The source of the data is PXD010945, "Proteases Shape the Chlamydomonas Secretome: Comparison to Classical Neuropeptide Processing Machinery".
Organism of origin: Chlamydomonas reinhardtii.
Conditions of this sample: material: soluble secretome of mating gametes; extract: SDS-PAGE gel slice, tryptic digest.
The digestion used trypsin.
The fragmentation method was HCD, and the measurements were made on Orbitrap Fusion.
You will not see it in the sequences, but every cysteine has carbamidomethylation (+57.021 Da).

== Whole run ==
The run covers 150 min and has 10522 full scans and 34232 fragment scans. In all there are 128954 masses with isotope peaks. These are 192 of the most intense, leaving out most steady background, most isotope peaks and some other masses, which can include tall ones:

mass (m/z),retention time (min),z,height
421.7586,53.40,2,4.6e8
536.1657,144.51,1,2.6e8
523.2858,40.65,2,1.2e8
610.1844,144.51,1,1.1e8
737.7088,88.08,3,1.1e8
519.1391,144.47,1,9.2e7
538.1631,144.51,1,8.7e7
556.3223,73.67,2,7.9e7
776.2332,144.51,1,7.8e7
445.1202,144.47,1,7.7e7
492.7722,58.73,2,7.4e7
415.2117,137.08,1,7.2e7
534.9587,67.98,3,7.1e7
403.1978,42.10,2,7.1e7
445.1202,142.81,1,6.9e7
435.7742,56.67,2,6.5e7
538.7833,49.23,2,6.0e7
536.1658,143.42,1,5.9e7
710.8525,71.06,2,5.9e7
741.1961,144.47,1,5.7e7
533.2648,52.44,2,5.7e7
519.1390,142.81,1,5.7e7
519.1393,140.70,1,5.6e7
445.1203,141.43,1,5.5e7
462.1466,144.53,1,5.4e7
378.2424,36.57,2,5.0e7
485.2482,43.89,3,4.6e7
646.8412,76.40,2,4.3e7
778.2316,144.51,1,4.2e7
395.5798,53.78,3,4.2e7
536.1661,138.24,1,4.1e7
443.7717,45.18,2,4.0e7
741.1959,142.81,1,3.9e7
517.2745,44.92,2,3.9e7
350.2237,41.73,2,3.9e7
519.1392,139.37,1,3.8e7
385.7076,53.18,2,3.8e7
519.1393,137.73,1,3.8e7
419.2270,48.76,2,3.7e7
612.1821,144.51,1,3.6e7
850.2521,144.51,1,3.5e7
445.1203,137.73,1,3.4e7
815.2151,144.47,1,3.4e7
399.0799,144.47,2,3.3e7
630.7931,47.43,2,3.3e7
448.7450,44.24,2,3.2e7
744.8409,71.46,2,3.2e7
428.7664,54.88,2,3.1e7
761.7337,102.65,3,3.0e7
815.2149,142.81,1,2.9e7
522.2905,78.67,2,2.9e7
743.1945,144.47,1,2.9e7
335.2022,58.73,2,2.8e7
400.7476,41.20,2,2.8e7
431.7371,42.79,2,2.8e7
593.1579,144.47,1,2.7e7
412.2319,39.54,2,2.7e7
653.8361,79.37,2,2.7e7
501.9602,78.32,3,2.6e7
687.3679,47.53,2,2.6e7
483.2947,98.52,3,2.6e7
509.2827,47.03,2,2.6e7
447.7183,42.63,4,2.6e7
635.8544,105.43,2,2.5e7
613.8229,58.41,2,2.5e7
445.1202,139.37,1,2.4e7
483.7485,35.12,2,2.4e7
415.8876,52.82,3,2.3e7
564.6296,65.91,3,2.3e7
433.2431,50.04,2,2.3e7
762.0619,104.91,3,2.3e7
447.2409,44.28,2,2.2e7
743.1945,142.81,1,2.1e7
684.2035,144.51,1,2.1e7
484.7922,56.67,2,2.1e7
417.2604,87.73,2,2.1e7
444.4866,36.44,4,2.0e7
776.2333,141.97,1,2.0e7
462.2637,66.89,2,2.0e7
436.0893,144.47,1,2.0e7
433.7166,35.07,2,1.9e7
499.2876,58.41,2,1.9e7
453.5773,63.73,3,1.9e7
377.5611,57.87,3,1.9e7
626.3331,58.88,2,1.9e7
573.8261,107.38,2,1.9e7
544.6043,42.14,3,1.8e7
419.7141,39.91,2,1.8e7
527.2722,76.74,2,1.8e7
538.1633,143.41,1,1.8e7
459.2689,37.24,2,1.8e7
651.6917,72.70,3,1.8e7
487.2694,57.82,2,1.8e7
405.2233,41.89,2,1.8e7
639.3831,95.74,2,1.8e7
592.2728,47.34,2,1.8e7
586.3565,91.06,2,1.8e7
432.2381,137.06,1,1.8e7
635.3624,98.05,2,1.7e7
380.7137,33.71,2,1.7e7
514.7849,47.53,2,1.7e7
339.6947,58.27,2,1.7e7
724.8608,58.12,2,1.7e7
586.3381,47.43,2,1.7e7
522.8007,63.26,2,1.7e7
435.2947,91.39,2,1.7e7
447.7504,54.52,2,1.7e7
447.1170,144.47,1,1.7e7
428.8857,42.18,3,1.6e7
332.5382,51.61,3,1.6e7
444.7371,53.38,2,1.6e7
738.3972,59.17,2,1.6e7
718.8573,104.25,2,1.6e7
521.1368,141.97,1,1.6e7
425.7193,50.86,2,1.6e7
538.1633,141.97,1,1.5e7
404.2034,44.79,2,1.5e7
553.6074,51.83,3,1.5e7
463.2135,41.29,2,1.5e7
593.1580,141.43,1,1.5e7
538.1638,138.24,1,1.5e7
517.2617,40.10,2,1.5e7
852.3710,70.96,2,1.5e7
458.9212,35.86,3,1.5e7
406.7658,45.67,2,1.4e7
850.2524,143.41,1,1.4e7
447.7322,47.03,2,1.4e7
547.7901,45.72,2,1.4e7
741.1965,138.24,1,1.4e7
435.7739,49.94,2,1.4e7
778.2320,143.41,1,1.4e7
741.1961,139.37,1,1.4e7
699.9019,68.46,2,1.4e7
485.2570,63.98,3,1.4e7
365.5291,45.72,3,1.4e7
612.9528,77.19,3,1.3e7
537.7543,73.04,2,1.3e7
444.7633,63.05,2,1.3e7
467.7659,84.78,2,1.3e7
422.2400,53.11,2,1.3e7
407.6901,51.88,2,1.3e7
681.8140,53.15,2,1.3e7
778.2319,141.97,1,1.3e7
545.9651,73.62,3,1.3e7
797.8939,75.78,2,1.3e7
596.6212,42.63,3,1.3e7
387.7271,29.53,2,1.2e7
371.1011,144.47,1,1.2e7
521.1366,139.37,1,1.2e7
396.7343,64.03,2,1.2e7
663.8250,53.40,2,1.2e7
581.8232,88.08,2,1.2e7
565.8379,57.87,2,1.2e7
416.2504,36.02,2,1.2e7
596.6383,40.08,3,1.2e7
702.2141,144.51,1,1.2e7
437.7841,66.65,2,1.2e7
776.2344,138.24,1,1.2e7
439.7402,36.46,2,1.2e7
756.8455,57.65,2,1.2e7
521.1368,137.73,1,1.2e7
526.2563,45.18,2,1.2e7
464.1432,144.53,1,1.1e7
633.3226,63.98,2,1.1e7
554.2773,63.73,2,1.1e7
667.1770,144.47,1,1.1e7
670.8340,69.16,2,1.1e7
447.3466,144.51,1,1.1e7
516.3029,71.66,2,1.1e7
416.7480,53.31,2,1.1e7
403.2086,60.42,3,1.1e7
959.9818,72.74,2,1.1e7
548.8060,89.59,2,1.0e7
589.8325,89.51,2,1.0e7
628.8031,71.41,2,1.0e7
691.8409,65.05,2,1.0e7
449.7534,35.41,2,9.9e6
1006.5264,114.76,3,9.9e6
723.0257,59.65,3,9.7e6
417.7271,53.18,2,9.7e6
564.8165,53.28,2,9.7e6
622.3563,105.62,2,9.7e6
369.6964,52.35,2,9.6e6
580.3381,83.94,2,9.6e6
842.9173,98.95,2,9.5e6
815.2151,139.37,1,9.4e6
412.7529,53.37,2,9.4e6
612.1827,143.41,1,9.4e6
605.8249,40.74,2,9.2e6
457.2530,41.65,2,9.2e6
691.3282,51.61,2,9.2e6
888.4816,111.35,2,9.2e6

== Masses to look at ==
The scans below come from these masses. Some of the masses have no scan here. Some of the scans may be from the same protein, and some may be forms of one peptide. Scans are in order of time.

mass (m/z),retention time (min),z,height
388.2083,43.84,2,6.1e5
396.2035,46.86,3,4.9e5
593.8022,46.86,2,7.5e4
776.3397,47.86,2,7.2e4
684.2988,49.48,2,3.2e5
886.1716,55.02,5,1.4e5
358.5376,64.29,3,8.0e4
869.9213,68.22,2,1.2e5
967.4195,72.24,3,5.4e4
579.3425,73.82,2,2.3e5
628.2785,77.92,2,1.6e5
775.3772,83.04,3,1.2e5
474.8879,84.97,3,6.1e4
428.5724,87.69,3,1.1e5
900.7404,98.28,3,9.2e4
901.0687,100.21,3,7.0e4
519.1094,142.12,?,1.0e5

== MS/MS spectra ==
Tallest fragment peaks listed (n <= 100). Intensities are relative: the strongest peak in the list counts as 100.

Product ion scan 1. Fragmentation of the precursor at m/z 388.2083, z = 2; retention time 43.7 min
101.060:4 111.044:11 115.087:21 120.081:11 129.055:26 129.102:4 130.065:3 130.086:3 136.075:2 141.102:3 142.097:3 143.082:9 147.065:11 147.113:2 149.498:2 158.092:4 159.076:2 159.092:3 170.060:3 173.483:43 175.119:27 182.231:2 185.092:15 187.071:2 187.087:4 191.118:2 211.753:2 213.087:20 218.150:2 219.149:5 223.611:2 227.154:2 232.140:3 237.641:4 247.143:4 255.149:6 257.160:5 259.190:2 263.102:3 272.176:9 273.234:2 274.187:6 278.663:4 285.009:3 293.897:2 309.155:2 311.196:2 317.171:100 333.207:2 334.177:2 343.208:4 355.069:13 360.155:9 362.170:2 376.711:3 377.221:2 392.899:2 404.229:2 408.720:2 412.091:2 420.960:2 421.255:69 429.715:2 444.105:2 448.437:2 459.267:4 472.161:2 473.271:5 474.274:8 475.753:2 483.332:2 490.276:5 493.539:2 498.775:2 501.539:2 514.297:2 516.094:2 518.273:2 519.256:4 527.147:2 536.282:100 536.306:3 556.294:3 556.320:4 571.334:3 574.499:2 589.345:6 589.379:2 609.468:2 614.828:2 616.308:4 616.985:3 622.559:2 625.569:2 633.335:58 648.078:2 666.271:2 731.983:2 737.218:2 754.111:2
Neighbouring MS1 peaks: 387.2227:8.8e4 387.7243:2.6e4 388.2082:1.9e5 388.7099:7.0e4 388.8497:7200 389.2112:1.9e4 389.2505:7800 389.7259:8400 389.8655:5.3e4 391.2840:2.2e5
Peak labels:
- a2, 115.087
- immonium F, 120.081
- b2, 143.082
- y1-NH3, 158.092
- y1, 175.119
- PD-CO internal, 185.092
- PD internal, 213.087
- FV-CO internal, 219.149
- FV internal, 247.143
- y2-NH3, 257.160
- DF internal, 263.102
- y2, 274.187
- y5++, 317.171
- PDF internal, 360.155
- DFV internal, 362.170
- y3-NH3, 404.229
- y3, 421.255
- y4-H2O, 518.273
- y4-NH3, 519.256
- y4, 536.282
- y5-NH3, 616.308
- y5, 633.335
Candidates:
- AAPDFVR (prob. 0.99)
From: Phosphodiesterase (CHLRE_13g603000v5, A0A2K3D180)

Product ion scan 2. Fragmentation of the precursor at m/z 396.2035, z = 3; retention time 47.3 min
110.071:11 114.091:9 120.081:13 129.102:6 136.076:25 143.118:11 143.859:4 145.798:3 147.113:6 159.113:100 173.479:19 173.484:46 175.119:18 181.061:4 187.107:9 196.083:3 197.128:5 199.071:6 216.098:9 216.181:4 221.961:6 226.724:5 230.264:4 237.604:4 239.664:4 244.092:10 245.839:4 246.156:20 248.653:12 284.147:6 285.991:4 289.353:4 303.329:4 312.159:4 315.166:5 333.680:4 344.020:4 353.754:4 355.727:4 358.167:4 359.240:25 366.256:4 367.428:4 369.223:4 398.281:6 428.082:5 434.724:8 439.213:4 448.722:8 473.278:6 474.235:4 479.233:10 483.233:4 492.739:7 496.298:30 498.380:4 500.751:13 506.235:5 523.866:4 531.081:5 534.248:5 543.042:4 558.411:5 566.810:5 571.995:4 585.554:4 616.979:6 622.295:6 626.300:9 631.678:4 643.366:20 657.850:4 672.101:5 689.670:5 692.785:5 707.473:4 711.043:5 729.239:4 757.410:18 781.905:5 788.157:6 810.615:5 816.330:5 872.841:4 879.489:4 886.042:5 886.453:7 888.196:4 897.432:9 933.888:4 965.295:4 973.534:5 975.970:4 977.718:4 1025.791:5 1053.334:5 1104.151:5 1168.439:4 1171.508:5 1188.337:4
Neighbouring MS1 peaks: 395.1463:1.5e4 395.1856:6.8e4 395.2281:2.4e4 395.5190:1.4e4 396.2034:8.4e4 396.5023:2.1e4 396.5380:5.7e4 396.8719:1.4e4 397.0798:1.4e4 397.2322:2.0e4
Peak labels:
- immonium H, 110.071
- immonium F, 120.081
- a2, 159.113
- y1, 175.119
- b2, 187.107
- y2, 246.156
- y4++, 248.653
- y3, 359.240
- y7-H2O++, 434.724
- y4, 496.298
- y8++, 500.751
- y5, 643.366
- y6, 757.410
- y7, 886.453
Candidates:
- SVNENFHIAR (prob. 0.99)
From: Phosphodiesterase (CHLRE_13g603000v5, A0A2K3D180)

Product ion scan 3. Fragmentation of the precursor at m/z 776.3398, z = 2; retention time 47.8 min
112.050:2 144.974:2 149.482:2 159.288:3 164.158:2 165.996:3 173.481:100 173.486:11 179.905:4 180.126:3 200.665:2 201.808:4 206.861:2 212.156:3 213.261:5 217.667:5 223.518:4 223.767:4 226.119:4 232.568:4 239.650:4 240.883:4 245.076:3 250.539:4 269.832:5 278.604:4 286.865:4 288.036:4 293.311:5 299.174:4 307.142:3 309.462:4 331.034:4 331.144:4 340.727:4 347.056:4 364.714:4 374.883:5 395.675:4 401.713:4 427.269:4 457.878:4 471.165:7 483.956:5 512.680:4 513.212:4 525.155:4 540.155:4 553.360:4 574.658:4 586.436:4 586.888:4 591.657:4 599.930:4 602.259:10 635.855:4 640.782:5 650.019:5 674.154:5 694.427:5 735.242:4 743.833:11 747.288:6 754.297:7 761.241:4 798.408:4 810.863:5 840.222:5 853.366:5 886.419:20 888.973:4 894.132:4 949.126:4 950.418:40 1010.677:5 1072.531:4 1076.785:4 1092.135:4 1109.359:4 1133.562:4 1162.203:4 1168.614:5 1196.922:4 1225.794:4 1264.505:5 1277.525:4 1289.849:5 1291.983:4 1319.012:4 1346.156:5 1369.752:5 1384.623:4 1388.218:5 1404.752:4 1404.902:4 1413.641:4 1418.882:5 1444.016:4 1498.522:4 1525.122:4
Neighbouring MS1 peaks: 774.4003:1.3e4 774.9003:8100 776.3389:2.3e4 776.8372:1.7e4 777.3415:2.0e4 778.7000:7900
Peak labels:
- b5-H2O, 471.165
- b6, 602.259
- y11++, 640.782
- y6, 754.297
- y7, 853.366
- y8-CH4SO, 886.419
- y8, 950.418
Candidates:
- EAACGLPVSAM[+15.9949]CNR (prob. 0.90)
From: Phosphodiesterase (CHLRE_13g603000v5, A0A2K3D180)

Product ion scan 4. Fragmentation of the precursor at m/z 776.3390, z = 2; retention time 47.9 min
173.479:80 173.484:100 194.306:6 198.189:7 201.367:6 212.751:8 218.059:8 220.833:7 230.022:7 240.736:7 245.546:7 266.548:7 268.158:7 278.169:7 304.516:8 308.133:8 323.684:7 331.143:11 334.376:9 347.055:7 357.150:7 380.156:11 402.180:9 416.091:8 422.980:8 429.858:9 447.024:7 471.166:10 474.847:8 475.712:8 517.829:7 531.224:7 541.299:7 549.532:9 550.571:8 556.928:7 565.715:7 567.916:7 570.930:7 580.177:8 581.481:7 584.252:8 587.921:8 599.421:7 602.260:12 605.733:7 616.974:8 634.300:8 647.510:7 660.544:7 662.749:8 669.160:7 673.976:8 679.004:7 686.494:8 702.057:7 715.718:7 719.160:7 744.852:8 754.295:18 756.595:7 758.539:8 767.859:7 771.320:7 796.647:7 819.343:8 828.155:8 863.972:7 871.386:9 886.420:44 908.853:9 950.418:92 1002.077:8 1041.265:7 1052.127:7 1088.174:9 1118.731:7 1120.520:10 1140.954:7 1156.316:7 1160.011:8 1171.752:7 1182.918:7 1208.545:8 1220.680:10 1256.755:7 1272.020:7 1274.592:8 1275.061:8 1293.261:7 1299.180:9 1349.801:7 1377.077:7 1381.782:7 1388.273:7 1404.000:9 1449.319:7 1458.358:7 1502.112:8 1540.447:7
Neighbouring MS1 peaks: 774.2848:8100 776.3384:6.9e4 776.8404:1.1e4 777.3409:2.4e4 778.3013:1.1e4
The same precursor as scan 3 and at about the same time. Shared peaks include scan 3's b6, y6 and y8.
Peak labels:
- b5-H2O, 471.166
- y8++, 475.712
- b6-H2O, 584.252
- b6, 602.260
- y6, 754.295
- y8-CH4SO, 886.420
- y8, 950.418
- y10, 1120.520
Candidates:
- EAACGLPVSAM[+15.9949]CNR (prob. 0.60)
From: Phosphodiesterase (CHLRE_13g603000v5, A0A2K3D180), if the peptide is right

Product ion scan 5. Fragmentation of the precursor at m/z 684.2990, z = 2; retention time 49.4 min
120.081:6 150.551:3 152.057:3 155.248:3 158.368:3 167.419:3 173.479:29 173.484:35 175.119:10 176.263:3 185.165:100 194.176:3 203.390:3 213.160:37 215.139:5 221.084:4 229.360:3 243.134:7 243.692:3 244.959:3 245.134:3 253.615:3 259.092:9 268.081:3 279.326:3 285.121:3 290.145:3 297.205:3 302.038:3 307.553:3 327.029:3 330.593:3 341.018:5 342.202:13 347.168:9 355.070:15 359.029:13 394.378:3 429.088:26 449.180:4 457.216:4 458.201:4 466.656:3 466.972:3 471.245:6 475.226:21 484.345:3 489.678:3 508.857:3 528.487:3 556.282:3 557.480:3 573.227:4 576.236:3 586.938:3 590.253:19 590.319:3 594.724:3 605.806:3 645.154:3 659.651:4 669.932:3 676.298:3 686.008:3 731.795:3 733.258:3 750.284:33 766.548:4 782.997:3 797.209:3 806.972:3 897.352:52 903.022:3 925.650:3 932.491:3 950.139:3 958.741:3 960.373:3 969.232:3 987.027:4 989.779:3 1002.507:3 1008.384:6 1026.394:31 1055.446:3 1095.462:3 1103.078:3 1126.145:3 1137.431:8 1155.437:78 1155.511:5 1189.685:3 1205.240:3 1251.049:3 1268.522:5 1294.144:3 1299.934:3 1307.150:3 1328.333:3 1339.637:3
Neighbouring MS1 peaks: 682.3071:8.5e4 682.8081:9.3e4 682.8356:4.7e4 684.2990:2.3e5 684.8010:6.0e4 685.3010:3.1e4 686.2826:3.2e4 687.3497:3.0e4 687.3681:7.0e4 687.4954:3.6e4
Peak labels:
- immonium F, 120.081
- y1, 175.119
- a2, 185.165
- b2, 213.160
- IE-CO internal, 215.139
- IE internal, 243.134
- EE internal, 259.092
- y2, 290.145
- b3, 342.202
- y3, 347.168
- y7++, 449.180
- y4-H2O, 457.216
- y4-NH3, 458.201
- b4, 471.245
- y4, 475.226
- y5-NH3, 573.227
- y5, 590.253
- y6-NH3, 733.258
- y6, 750.284
- y7, 897.352
- y8-H2O, 1008.384
- y8, 1026.394
- y9-H2O, 1137.431
- y9, 1155.437
- y10, 1268.522
Candidates:
- VIEEFCDQGDR (prob. 0.99)
From: Phosphodiesterase (CHLRE_13g603000v5, A0A2K3D180)

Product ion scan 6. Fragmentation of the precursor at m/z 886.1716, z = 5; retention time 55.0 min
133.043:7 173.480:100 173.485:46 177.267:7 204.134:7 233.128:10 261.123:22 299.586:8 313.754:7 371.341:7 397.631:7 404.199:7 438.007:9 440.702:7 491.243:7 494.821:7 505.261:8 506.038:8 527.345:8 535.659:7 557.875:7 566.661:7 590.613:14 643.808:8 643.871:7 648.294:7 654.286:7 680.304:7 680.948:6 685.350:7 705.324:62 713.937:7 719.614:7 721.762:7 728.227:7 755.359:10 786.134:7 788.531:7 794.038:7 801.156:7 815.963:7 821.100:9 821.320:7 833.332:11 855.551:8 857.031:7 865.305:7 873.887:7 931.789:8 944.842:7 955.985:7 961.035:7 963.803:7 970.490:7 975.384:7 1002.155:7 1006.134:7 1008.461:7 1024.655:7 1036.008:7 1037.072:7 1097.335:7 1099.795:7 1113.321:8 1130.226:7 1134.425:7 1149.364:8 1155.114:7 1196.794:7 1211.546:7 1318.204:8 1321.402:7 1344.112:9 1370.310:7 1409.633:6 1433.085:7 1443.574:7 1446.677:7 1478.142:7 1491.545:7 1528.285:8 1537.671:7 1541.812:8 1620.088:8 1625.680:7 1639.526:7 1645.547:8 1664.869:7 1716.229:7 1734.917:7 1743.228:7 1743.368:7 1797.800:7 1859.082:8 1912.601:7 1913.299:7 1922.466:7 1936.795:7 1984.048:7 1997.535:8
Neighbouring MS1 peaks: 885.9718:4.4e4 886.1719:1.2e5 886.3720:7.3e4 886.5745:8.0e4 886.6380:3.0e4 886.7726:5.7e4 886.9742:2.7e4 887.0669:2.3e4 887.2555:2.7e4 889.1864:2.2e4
Peak labels: -
Candidates: no reliable match

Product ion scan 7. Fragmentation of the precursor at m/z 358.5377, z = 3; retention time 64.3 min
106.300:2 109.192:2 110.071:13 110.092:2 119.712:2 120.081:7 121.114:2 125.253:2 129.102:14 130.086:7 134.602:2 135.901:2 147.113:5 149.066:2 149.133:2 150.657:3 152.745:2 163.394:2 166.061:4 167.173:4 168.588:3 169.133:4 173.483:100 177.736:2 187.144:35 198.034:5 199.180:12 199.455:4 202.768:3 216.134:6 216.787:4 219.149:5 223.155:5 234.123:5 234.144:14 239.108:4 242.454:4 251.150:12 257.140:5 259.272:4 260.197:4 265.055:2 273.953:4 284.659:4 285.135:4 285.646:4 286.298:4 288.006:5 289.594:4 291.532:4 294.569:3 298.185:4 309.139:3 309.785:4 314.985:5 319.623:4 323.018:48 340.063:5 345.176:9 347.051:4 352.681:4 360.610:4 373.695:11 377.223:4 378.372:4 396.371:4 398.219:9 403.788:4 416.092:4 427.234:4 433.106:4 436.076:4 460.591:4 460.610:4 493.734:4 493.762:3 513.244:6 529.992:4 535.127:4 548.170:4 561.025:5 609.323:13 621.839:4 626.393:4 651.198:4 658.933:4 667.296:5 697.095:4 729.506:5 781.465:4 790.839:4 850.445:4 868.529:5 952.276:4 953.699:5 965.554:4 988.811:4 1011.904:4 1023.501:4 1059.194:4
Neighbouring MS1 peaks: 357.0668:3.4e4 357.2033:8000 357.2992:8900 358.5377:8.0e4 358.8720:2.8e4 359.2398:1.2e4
Peak labels:
- immonium H, 110.071
- immonium F, 120.081
- y1-H2O, 129.102
- y1-NH3, 130.086
- y1, 147.113
- a2, 187.144
- y2-H2O, 216.134
- y2, 234.144
- y3-H2O, 345.176
- y6++, 373.695
- y5, 609.323
Candidates:
- TILHFVESK (prob. 0.75)
From: Uncharacterized protein (CHLRE_10g424850v5, A8IC90), if the peptide is right

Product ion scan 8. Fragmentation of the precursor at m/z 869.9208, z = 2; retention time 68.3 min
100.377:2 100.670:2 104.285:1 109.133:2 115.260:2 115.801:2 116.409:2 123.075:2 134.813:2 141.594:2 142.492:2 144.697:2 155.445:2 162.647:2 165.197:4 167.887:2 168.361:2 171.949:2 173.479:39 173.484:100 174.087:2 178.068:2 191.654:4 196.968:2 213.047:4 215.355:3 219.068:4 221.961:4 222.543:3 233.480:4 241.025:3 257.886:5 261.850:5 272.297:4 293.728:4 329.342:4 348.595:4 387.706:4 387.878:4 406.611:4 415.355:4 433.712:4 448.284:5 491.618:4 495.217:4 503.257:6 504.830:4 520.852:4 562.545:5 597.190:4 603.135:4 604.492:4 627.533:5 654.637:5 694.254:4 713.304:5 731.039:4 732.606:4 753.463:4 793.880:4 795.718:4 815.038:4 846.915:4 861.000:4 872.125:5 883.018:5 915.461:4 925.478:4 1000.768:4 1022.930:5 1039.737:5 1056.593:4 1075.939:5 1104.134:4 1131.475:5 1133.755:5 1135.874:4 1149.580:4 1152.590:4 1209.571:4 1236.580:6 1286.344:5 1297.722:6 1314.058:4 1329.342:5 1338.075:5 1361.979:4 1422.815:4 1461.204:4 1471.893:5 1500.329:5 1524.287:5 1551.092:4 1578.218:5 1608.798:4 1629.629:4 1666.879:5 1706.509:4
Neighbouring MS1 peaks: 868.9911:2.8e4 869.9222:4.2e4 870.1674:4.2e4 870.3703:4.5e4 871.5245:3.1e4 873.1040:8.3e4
Peak labels: -
Candidates: no peptide assigned

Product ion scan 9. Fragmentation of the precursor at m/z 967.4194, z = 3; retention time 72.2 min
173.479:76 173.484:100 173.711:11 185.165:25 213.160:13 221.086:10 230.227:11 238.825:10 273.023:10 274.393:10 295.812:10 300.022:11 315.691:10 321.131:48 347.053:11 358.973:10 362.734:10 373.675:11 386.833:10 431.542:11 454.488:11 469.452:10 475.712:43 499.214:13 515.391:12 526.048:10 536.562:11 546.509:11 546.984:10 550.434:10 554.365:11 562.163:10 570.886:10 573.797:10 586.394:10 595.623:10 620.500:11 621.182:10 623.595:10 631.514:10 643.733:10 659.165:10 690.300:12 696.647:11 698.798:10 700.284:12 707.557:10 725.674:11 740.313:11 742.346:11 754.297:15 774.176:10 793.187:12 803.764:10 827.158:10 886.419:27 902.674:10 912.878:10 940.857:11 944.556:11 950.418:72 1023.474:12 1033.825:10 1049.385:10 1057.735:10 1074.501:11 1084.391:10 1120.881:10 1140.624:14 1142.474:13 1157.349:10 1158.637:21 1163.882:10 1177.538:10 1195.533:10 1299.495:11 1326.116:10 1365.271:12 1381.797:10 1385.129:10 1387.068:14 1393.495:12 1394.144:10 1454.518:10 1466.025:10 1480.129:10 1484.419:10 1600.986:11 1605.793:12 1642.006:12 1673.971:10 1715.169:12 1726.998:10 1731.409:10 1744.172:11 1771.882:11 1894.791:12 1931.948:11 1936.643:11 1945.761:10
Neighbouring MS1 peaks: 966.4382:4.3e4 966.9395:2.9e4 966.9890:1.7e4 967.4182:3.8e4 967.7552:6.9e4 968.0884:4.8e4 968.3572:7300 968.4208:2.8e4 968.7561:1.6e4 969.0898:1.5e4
Peak labels:
- a2, 185.165
- b2, 213.160
- y8++, 475.712
- y6-CH4SO, 690.300
- y6, 754.297
- y8-CH4SO, 886.419
- y8, 950.418
Candidates:
- VIEEFCDQGDREAACGLPVSAM[+15.9949]CNR (prob. 0.60)
From: Phosphodiesterase (CHLRE_13g603000v5, A0A2K3D180), if the peptide is right

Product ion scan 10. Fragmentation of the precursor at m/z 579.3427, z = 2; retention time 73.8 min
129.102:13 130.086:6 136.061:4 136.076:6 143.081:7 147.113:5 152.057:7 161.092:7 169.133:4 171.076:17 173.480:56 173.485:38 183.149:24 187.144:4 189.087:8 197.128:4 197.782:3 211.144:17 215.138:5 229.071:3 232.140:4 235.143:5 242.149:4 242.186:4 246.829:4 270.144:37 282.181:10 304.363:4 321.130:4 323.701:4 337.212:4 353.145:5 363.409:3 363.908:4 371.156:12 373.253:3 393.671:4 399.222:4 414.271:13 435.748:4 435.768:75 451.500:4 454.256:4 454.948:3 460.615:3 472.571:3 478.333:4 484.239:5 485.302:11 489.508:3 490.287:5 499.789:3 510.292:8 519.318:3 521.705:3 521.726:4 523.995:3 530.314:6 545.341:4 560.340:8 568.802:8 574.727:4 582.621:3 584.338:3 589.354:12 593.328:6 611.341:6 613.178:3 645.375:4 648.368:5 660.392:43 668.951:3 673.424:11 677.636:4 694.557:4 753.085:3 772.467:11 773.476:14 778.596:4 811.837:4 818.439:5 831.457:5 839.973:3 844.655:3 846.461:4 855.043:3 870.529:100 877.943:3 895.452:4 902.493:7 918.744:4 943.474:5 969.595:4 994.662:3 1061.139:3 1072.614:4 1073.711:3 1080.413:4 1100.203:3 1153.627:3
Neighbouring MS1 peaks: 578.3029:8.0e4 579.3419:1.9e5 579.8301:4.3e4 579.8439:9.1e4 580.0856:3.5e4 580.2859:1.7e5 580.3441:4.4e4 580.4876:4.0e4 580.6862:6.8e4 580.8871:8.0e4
Peak labels: -
Candidates: no reliable match

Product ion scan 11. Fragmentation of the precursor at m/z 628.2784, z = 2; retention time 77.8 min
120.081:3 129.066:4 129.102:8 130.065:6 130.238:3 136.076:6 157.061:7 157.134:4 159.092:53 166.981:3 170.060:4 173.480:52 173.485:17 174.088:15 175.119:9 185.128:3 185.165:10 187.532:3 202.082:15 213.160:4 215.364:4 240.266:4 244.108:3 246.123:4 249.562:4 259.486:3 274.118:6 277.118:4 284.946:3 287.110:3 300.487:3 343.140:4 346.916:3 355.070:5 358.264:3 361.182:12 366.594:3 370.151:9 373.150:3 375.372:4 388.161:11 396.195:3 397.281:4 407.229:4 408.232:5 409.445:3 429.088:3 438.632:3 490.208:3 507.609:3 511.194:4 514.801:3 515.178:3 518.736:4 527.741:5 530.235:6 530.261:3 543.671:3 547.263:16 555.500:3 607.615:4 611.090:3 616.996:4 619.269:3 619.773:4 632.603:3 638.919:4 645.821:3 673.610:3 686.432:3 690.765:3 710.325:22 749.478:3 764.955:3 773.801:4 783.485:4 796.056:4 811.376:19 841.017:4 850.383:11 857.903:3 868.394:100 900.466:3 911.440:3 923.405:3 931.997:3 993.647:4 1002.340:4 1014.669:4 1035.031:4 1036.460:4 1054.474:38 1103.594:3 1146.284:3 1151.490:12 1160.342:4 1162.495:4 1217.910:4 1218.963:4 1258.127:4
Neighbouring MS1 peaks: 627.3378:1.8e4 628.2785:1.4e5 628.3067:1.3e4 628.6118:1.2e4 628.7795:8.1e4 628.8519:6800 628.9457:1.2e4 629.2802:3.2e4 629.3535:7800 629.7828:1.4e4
Peak labels:
- immonium Y, 136.076
- immonium W, 159.092
- a2, 174.088
- y1, 175.119
- b2, 202.082
- WG internal, 244.108
- SW-CO internal, 246.123
- SW internal, 274.118
- y3, 361.182
- b3-H2O, 370.151
- WGE internal, 373.150
- b3, 388.161
- y8-H2O++, 518.736
- y8++, 527.741
- y4-NH3, 530.235
- y4, 547.263
- p-H2O++, 619.269
- p-H2O++ iso1, 619.773
- y5, 710.325
- y6, 811.376
- y7-H2O, 850.383
- y7, 868.394
- y8-H2O, 1036.460
- y8, 1054.474
Candidates:
- NSWGTYWGER (prob. 0.99)
From: Peptidase C1A papain C-terminal domain-containing protein (CHLRE_02g119900v5, A0A2K3E3Q4)

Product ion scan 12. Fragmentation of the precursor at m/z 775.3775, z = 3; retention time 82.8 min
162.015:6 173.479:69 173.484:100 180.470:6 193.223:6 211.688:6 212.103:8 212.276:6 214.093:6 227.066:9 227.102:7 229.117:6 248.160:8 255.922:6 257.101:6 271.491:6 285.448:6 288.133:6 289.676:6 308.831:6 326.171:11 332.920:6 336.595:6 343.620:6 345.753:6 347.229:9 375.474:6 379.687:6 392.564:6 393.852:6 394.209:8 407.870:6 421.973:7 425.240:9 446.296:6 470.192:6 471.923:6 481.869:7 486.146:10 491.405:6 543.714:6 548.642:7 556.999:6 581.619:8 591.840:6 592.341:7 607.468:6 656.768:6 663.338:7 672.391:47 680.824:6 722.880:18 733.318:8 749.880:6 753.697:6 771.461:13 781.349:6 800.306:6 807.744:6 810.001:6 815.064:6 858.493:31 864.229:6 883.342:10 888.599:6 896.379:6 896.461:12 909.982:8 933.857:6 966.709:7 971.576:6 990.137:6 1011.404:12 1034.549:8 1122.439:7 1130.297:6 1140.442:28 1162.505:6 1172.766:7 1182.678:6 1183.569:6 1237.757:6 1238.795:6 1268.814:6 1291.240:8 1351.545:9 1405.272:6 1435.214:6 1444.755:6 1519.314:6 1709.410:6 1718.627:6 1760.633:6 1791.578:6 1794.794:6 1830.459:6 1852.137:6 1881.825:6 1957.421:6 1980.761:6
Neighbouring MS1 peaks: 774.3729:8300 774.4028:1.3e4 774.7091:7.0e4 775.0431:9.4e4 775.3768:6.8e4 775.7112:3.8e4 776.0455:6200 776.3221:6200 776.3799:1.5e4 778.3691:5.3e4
Peak labels: -
Candidates: unknown

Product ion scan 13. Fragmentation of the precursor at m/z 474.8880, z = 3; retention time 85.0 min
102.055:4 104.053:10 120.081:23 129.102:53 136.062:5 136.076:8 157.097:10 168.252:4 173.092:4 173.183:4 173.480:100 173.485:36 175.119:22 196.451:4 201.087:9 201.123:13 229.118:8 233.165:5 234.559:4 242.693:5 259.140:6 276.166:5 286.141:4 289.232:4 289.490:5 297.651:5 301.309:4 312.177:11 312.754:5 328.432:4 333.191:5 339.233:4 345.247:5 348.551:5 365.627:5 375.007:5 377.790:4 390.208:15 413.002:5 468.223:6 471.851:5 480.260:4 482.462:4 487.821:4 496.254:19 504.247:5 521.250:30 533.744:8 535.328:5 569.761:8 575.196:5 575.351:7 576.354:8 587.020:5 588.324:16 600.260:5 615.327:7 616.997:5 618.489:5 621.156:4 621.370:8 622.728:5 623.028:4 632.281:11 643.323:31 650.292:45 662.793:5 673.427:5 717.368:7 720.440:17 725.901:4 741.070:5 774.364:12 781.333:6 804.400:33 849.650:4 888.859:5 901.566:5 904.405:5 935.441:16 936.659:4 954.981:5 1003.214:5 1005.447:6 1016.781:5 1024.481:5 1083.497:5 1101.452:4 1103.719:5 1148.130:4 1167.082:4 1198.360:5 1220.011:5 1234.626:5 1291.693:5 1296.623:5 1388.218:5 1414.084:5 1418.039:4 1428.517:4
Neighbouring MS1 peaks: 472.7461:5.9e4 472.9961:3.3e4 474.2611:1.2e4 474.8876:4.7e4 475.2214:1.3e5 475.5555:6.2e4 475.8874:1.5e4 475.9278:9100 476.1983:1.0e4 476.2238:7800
Peak labels:
- immonium E, 102.055
- immonium M, 104.053
- a2, 129.102
- immonium Y, 136.076
- b2, 157.097
- y1, 175.119
- b3, 286.141
- y2, 312.177
- y7++, 468.223
- y8++, 533.744
- y4, 588.324
- y5, 717.368
- y6, 804.400
- y7, 935.441
Candidates:
- GVEAMMSEIYHR (prob. 0.99)
From: Peptidase C1A papain C-terminal domain-containing protein (CHLRE_02g119900v5, A0A2K3E3Q4)
Another precursor seems to contribute: KGFYFMEMNTR (3+), giving y2 276.166, b3 333.191, y3 390.208, b4 496.254, y4 521.250, b5 643.323, y5 650.292, b6 774.364, y6 781.333

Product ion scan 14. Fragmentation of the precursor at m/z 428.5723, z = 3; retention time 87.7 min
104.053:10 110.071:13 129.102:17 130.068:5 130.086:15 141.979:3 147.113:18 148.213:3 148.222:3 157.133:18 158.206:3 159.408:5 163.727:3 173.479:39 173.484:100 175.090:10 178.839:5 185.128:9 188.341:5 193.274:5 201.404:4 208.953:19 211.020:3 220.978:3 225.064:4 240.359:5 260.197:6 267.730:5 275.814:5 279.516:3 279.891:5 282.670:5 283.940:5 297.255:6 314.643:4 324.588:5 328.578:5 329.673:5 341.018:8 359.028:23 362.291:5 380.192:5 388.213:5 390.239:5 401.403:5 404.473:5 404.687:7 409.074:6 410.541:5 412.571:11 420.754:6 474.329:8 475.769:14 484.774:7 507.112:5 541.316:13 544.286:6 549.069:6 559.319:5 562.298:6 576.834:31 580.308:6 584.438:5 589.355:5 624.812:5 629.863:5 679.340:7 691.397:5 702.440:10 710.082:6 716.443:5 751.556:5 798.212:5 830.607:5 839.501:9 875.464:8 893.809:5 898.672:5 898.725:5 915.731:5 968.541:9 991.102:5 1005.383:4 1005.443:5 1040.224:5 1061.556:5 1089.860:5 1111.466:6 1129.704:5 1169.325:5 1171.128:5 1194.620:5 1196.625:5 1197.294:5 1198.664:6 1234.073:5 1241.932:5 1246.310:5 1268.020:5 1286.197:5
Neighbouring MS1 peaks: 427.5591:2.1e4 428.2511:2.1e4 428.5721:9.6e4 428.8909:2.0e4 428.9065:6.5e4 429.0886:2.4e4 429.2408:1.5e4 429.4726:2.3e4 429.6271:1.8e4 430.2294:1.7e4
Peak labels:
- immonium M, 104.053
- immonium H, 110.071
- y1-H2O, 129.102
- y1-NH3, 130.086
- y1, 147.113
- a2, 175.090
- y2, 260.197
- LEH internal, 380.192
- y4, 474.329
- y8-H2O++, 475.769
- y8++, 484.774
- y9++, 541.316
- y10++, 576.834
- y5, 589.355
- y6, 702.440
- y7, 839.501
- y8, 968.541
Candidates:
- MALEHLDLTIK (prob. 0.99)
From: Phosphodiesterase (CHLRE_13g603000v5, A0A2K3D180)

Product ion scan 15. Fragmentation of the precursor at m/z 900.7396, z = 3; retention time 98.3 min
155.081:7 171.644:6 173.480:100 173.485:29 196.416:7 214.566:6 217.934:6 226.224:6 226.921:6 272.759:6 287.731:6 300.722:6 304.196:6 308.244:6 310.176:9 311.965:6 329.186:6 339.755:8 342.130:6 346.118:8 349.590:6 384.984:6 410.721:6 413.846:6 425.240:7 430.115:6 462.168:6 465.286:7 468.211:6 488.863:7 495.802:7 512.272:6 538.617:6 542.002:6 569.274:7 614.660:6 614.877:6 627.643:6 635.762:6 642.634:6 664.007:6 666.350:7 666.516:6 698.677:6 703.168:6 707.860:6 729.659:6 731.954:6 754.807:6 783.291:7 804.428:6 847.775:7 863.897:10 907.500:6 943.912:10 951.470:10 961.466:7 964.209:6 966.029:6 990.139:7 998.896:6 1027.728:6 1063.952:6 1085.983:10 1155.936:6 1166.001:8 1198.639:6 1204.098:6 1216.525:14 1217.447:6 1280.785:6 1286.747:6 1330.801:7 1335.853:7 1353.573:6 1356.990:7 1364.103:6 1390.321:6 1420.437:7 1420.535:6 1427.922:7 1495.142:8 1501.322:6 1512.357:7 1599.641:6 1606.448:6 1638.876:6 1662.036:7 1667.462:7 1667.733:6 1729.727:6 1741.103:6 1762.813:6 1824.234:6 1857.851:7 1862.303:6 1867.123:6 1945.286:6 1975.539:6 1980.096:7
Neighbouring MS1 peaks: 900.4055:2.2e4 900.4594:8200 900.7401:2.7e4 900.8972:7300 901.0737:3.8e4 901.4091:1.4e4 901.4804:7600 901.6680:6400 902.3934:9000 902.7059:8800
Peak labels:
- b2, 155.081
- y2, 310.176
- y9++, 569.274
- y14++, 863.897
- y15++, 943.912
- y8, 951.470
- y18++, 1085.983
- y19++, 1166.001
- y20++, 1216.525
Candidates:
- GPITCGQVCPEDFTWHYNGGIYK picked at isotope +1 (prob. 0.90)
From: Peptidase C1A papain C-terminal domain-containing protein (CHLRE_02g119900v5, A0A2K3E3Q4)

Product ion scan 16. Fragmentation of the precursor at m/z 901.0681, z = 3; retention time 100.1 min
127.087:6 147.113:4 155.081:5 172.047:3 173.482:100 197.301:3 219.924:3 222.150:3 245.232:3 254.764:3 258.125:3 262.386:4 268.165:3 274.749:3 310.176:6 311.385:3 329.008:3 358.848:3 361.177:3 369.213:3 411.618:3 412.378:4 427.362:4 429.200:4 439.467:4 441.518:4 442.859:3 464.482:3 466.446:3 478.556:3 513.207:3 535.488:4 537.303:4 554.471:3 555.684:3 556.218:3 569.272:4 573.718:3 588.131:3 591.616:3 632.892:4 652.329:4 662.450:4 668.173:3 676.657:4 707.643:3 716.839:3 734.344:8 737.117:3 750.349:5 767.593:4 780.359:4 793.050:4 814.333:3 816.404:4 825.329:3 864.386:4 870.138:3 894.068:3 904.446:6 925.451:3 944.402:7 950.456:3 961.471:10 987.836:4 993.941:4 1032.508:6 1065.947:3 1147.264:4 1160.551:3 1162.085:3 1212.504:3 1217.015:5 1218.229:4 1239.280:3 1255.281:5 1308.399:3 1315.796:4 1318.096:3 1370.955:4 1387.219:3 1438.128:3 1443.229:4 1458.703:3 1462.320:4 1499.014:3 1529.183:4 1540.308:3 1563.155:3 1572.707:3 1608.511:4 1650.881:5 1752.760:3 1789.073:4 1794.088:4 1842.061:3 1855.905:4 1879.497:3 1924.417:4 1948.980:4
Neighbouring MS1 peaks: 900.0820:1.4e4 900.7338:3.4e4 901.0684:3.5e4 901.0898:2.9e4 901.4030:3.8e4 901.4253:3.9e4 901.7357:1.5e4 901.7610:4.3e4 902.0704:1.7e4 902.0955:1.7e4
Peak labels:
- a2, 127.087
- y1, 147.113
- b2, 155.081
- b3, 268.165
- y2, 310.176
- b4, 369.213
- y5, 537.303
- y6, 652.329
- y14++, 864.386
- y15++, 944.402
- y16++, 993.941
- y20++, 1217.015
Candidates:
- GPITCGQVCPEDFTWHYN[+0.9840]GGIYK picked at isotope +1 (prob. 0.50)
From: Peptidase C1A papain C-terminal domain-containing protein (CHLRE_02g119900v5, A0A2K3E3Q4), if the peptide is right

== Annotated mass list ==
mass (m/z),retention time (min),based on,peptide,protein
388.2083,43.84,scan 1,AAPDFVR,Phosphodiesterase (A0A2K3D180)
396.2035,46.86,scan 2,SVNENFHIAR,Phosphodiesterase (A0A2K3D180)
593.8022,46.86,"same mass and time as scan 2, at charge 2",SVNENFHIAR,Phosphodiesterase (A0A2K3D180)
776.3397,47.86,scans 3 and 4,EAACGLPVSAM[+15.9949]CNR,Phosphodiesterase (A0A2K3D180)
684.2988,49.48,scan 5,VIEEFCDQGDR,Phosphodiesterase (A0A2K3D180)
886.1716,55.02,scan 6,unknown,-
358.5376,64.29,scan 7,TILHFVESK (uncertain),"Uncharacterized protein (A8IC90), if the peptide is right"
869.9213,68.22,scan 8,unknown,-
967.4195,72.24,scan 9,VIEEFCDQGDREAACGLPVSAM[+15.9949]CNR (uncertain),"Phosphodiesterase (A0A2K3D180), if the peptide is right"
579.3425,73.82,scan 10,unknown,-
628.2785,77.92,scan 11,NSWGTYWGER,Peptidase C1A papain C-terminal domain-containing protein (A0A2K3E3Q4)
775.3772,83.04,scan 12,unknown,-
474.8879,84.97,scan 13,GVEAMMSEIYHR,Peptidase C1A papain C-terminal domain-containing protein (A0A2K3E3Q4)
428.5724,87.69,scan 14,MALEHLDLTIK,Phosphodiesterase (A0A2K3D180)
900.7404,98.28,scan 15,GPITCGQVCPEDFTWHYNGGIYK picked at isotope +1,Peptidase C1A papain C-terminal domain-containing protein (A0A2K3E3Q4)
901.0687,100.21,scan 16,GPITCGQVCPEDFTWHYN[+0.9840]GGIYK picked at isotope +1 (only a guess),"Peptidase C1A papain C-terminal domain-containing protein (A0A2K3E3Q4), if the peptide is right"
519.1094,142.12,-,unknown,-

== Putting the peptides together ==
- Scans 1, 2, 3, 5 and 14: 5 peptides of Phosphodiesterase (CHLRE_13g603000v5, A0A2K3D180). These scans cover residues 240-249, 343-367 and 394-411 of its 484 residues. Scans 4 and 9 may belong here too.
- Scans 11, 13 and 15: 3 peptides of Peptidase C1A papain C-terminal domain-containing protein (CHLRE_02g119900v5, A0A2K3E3Q4). These scans cover residues 214-248 and 278-287 of its 380 residues. Scan 16 may belong here too.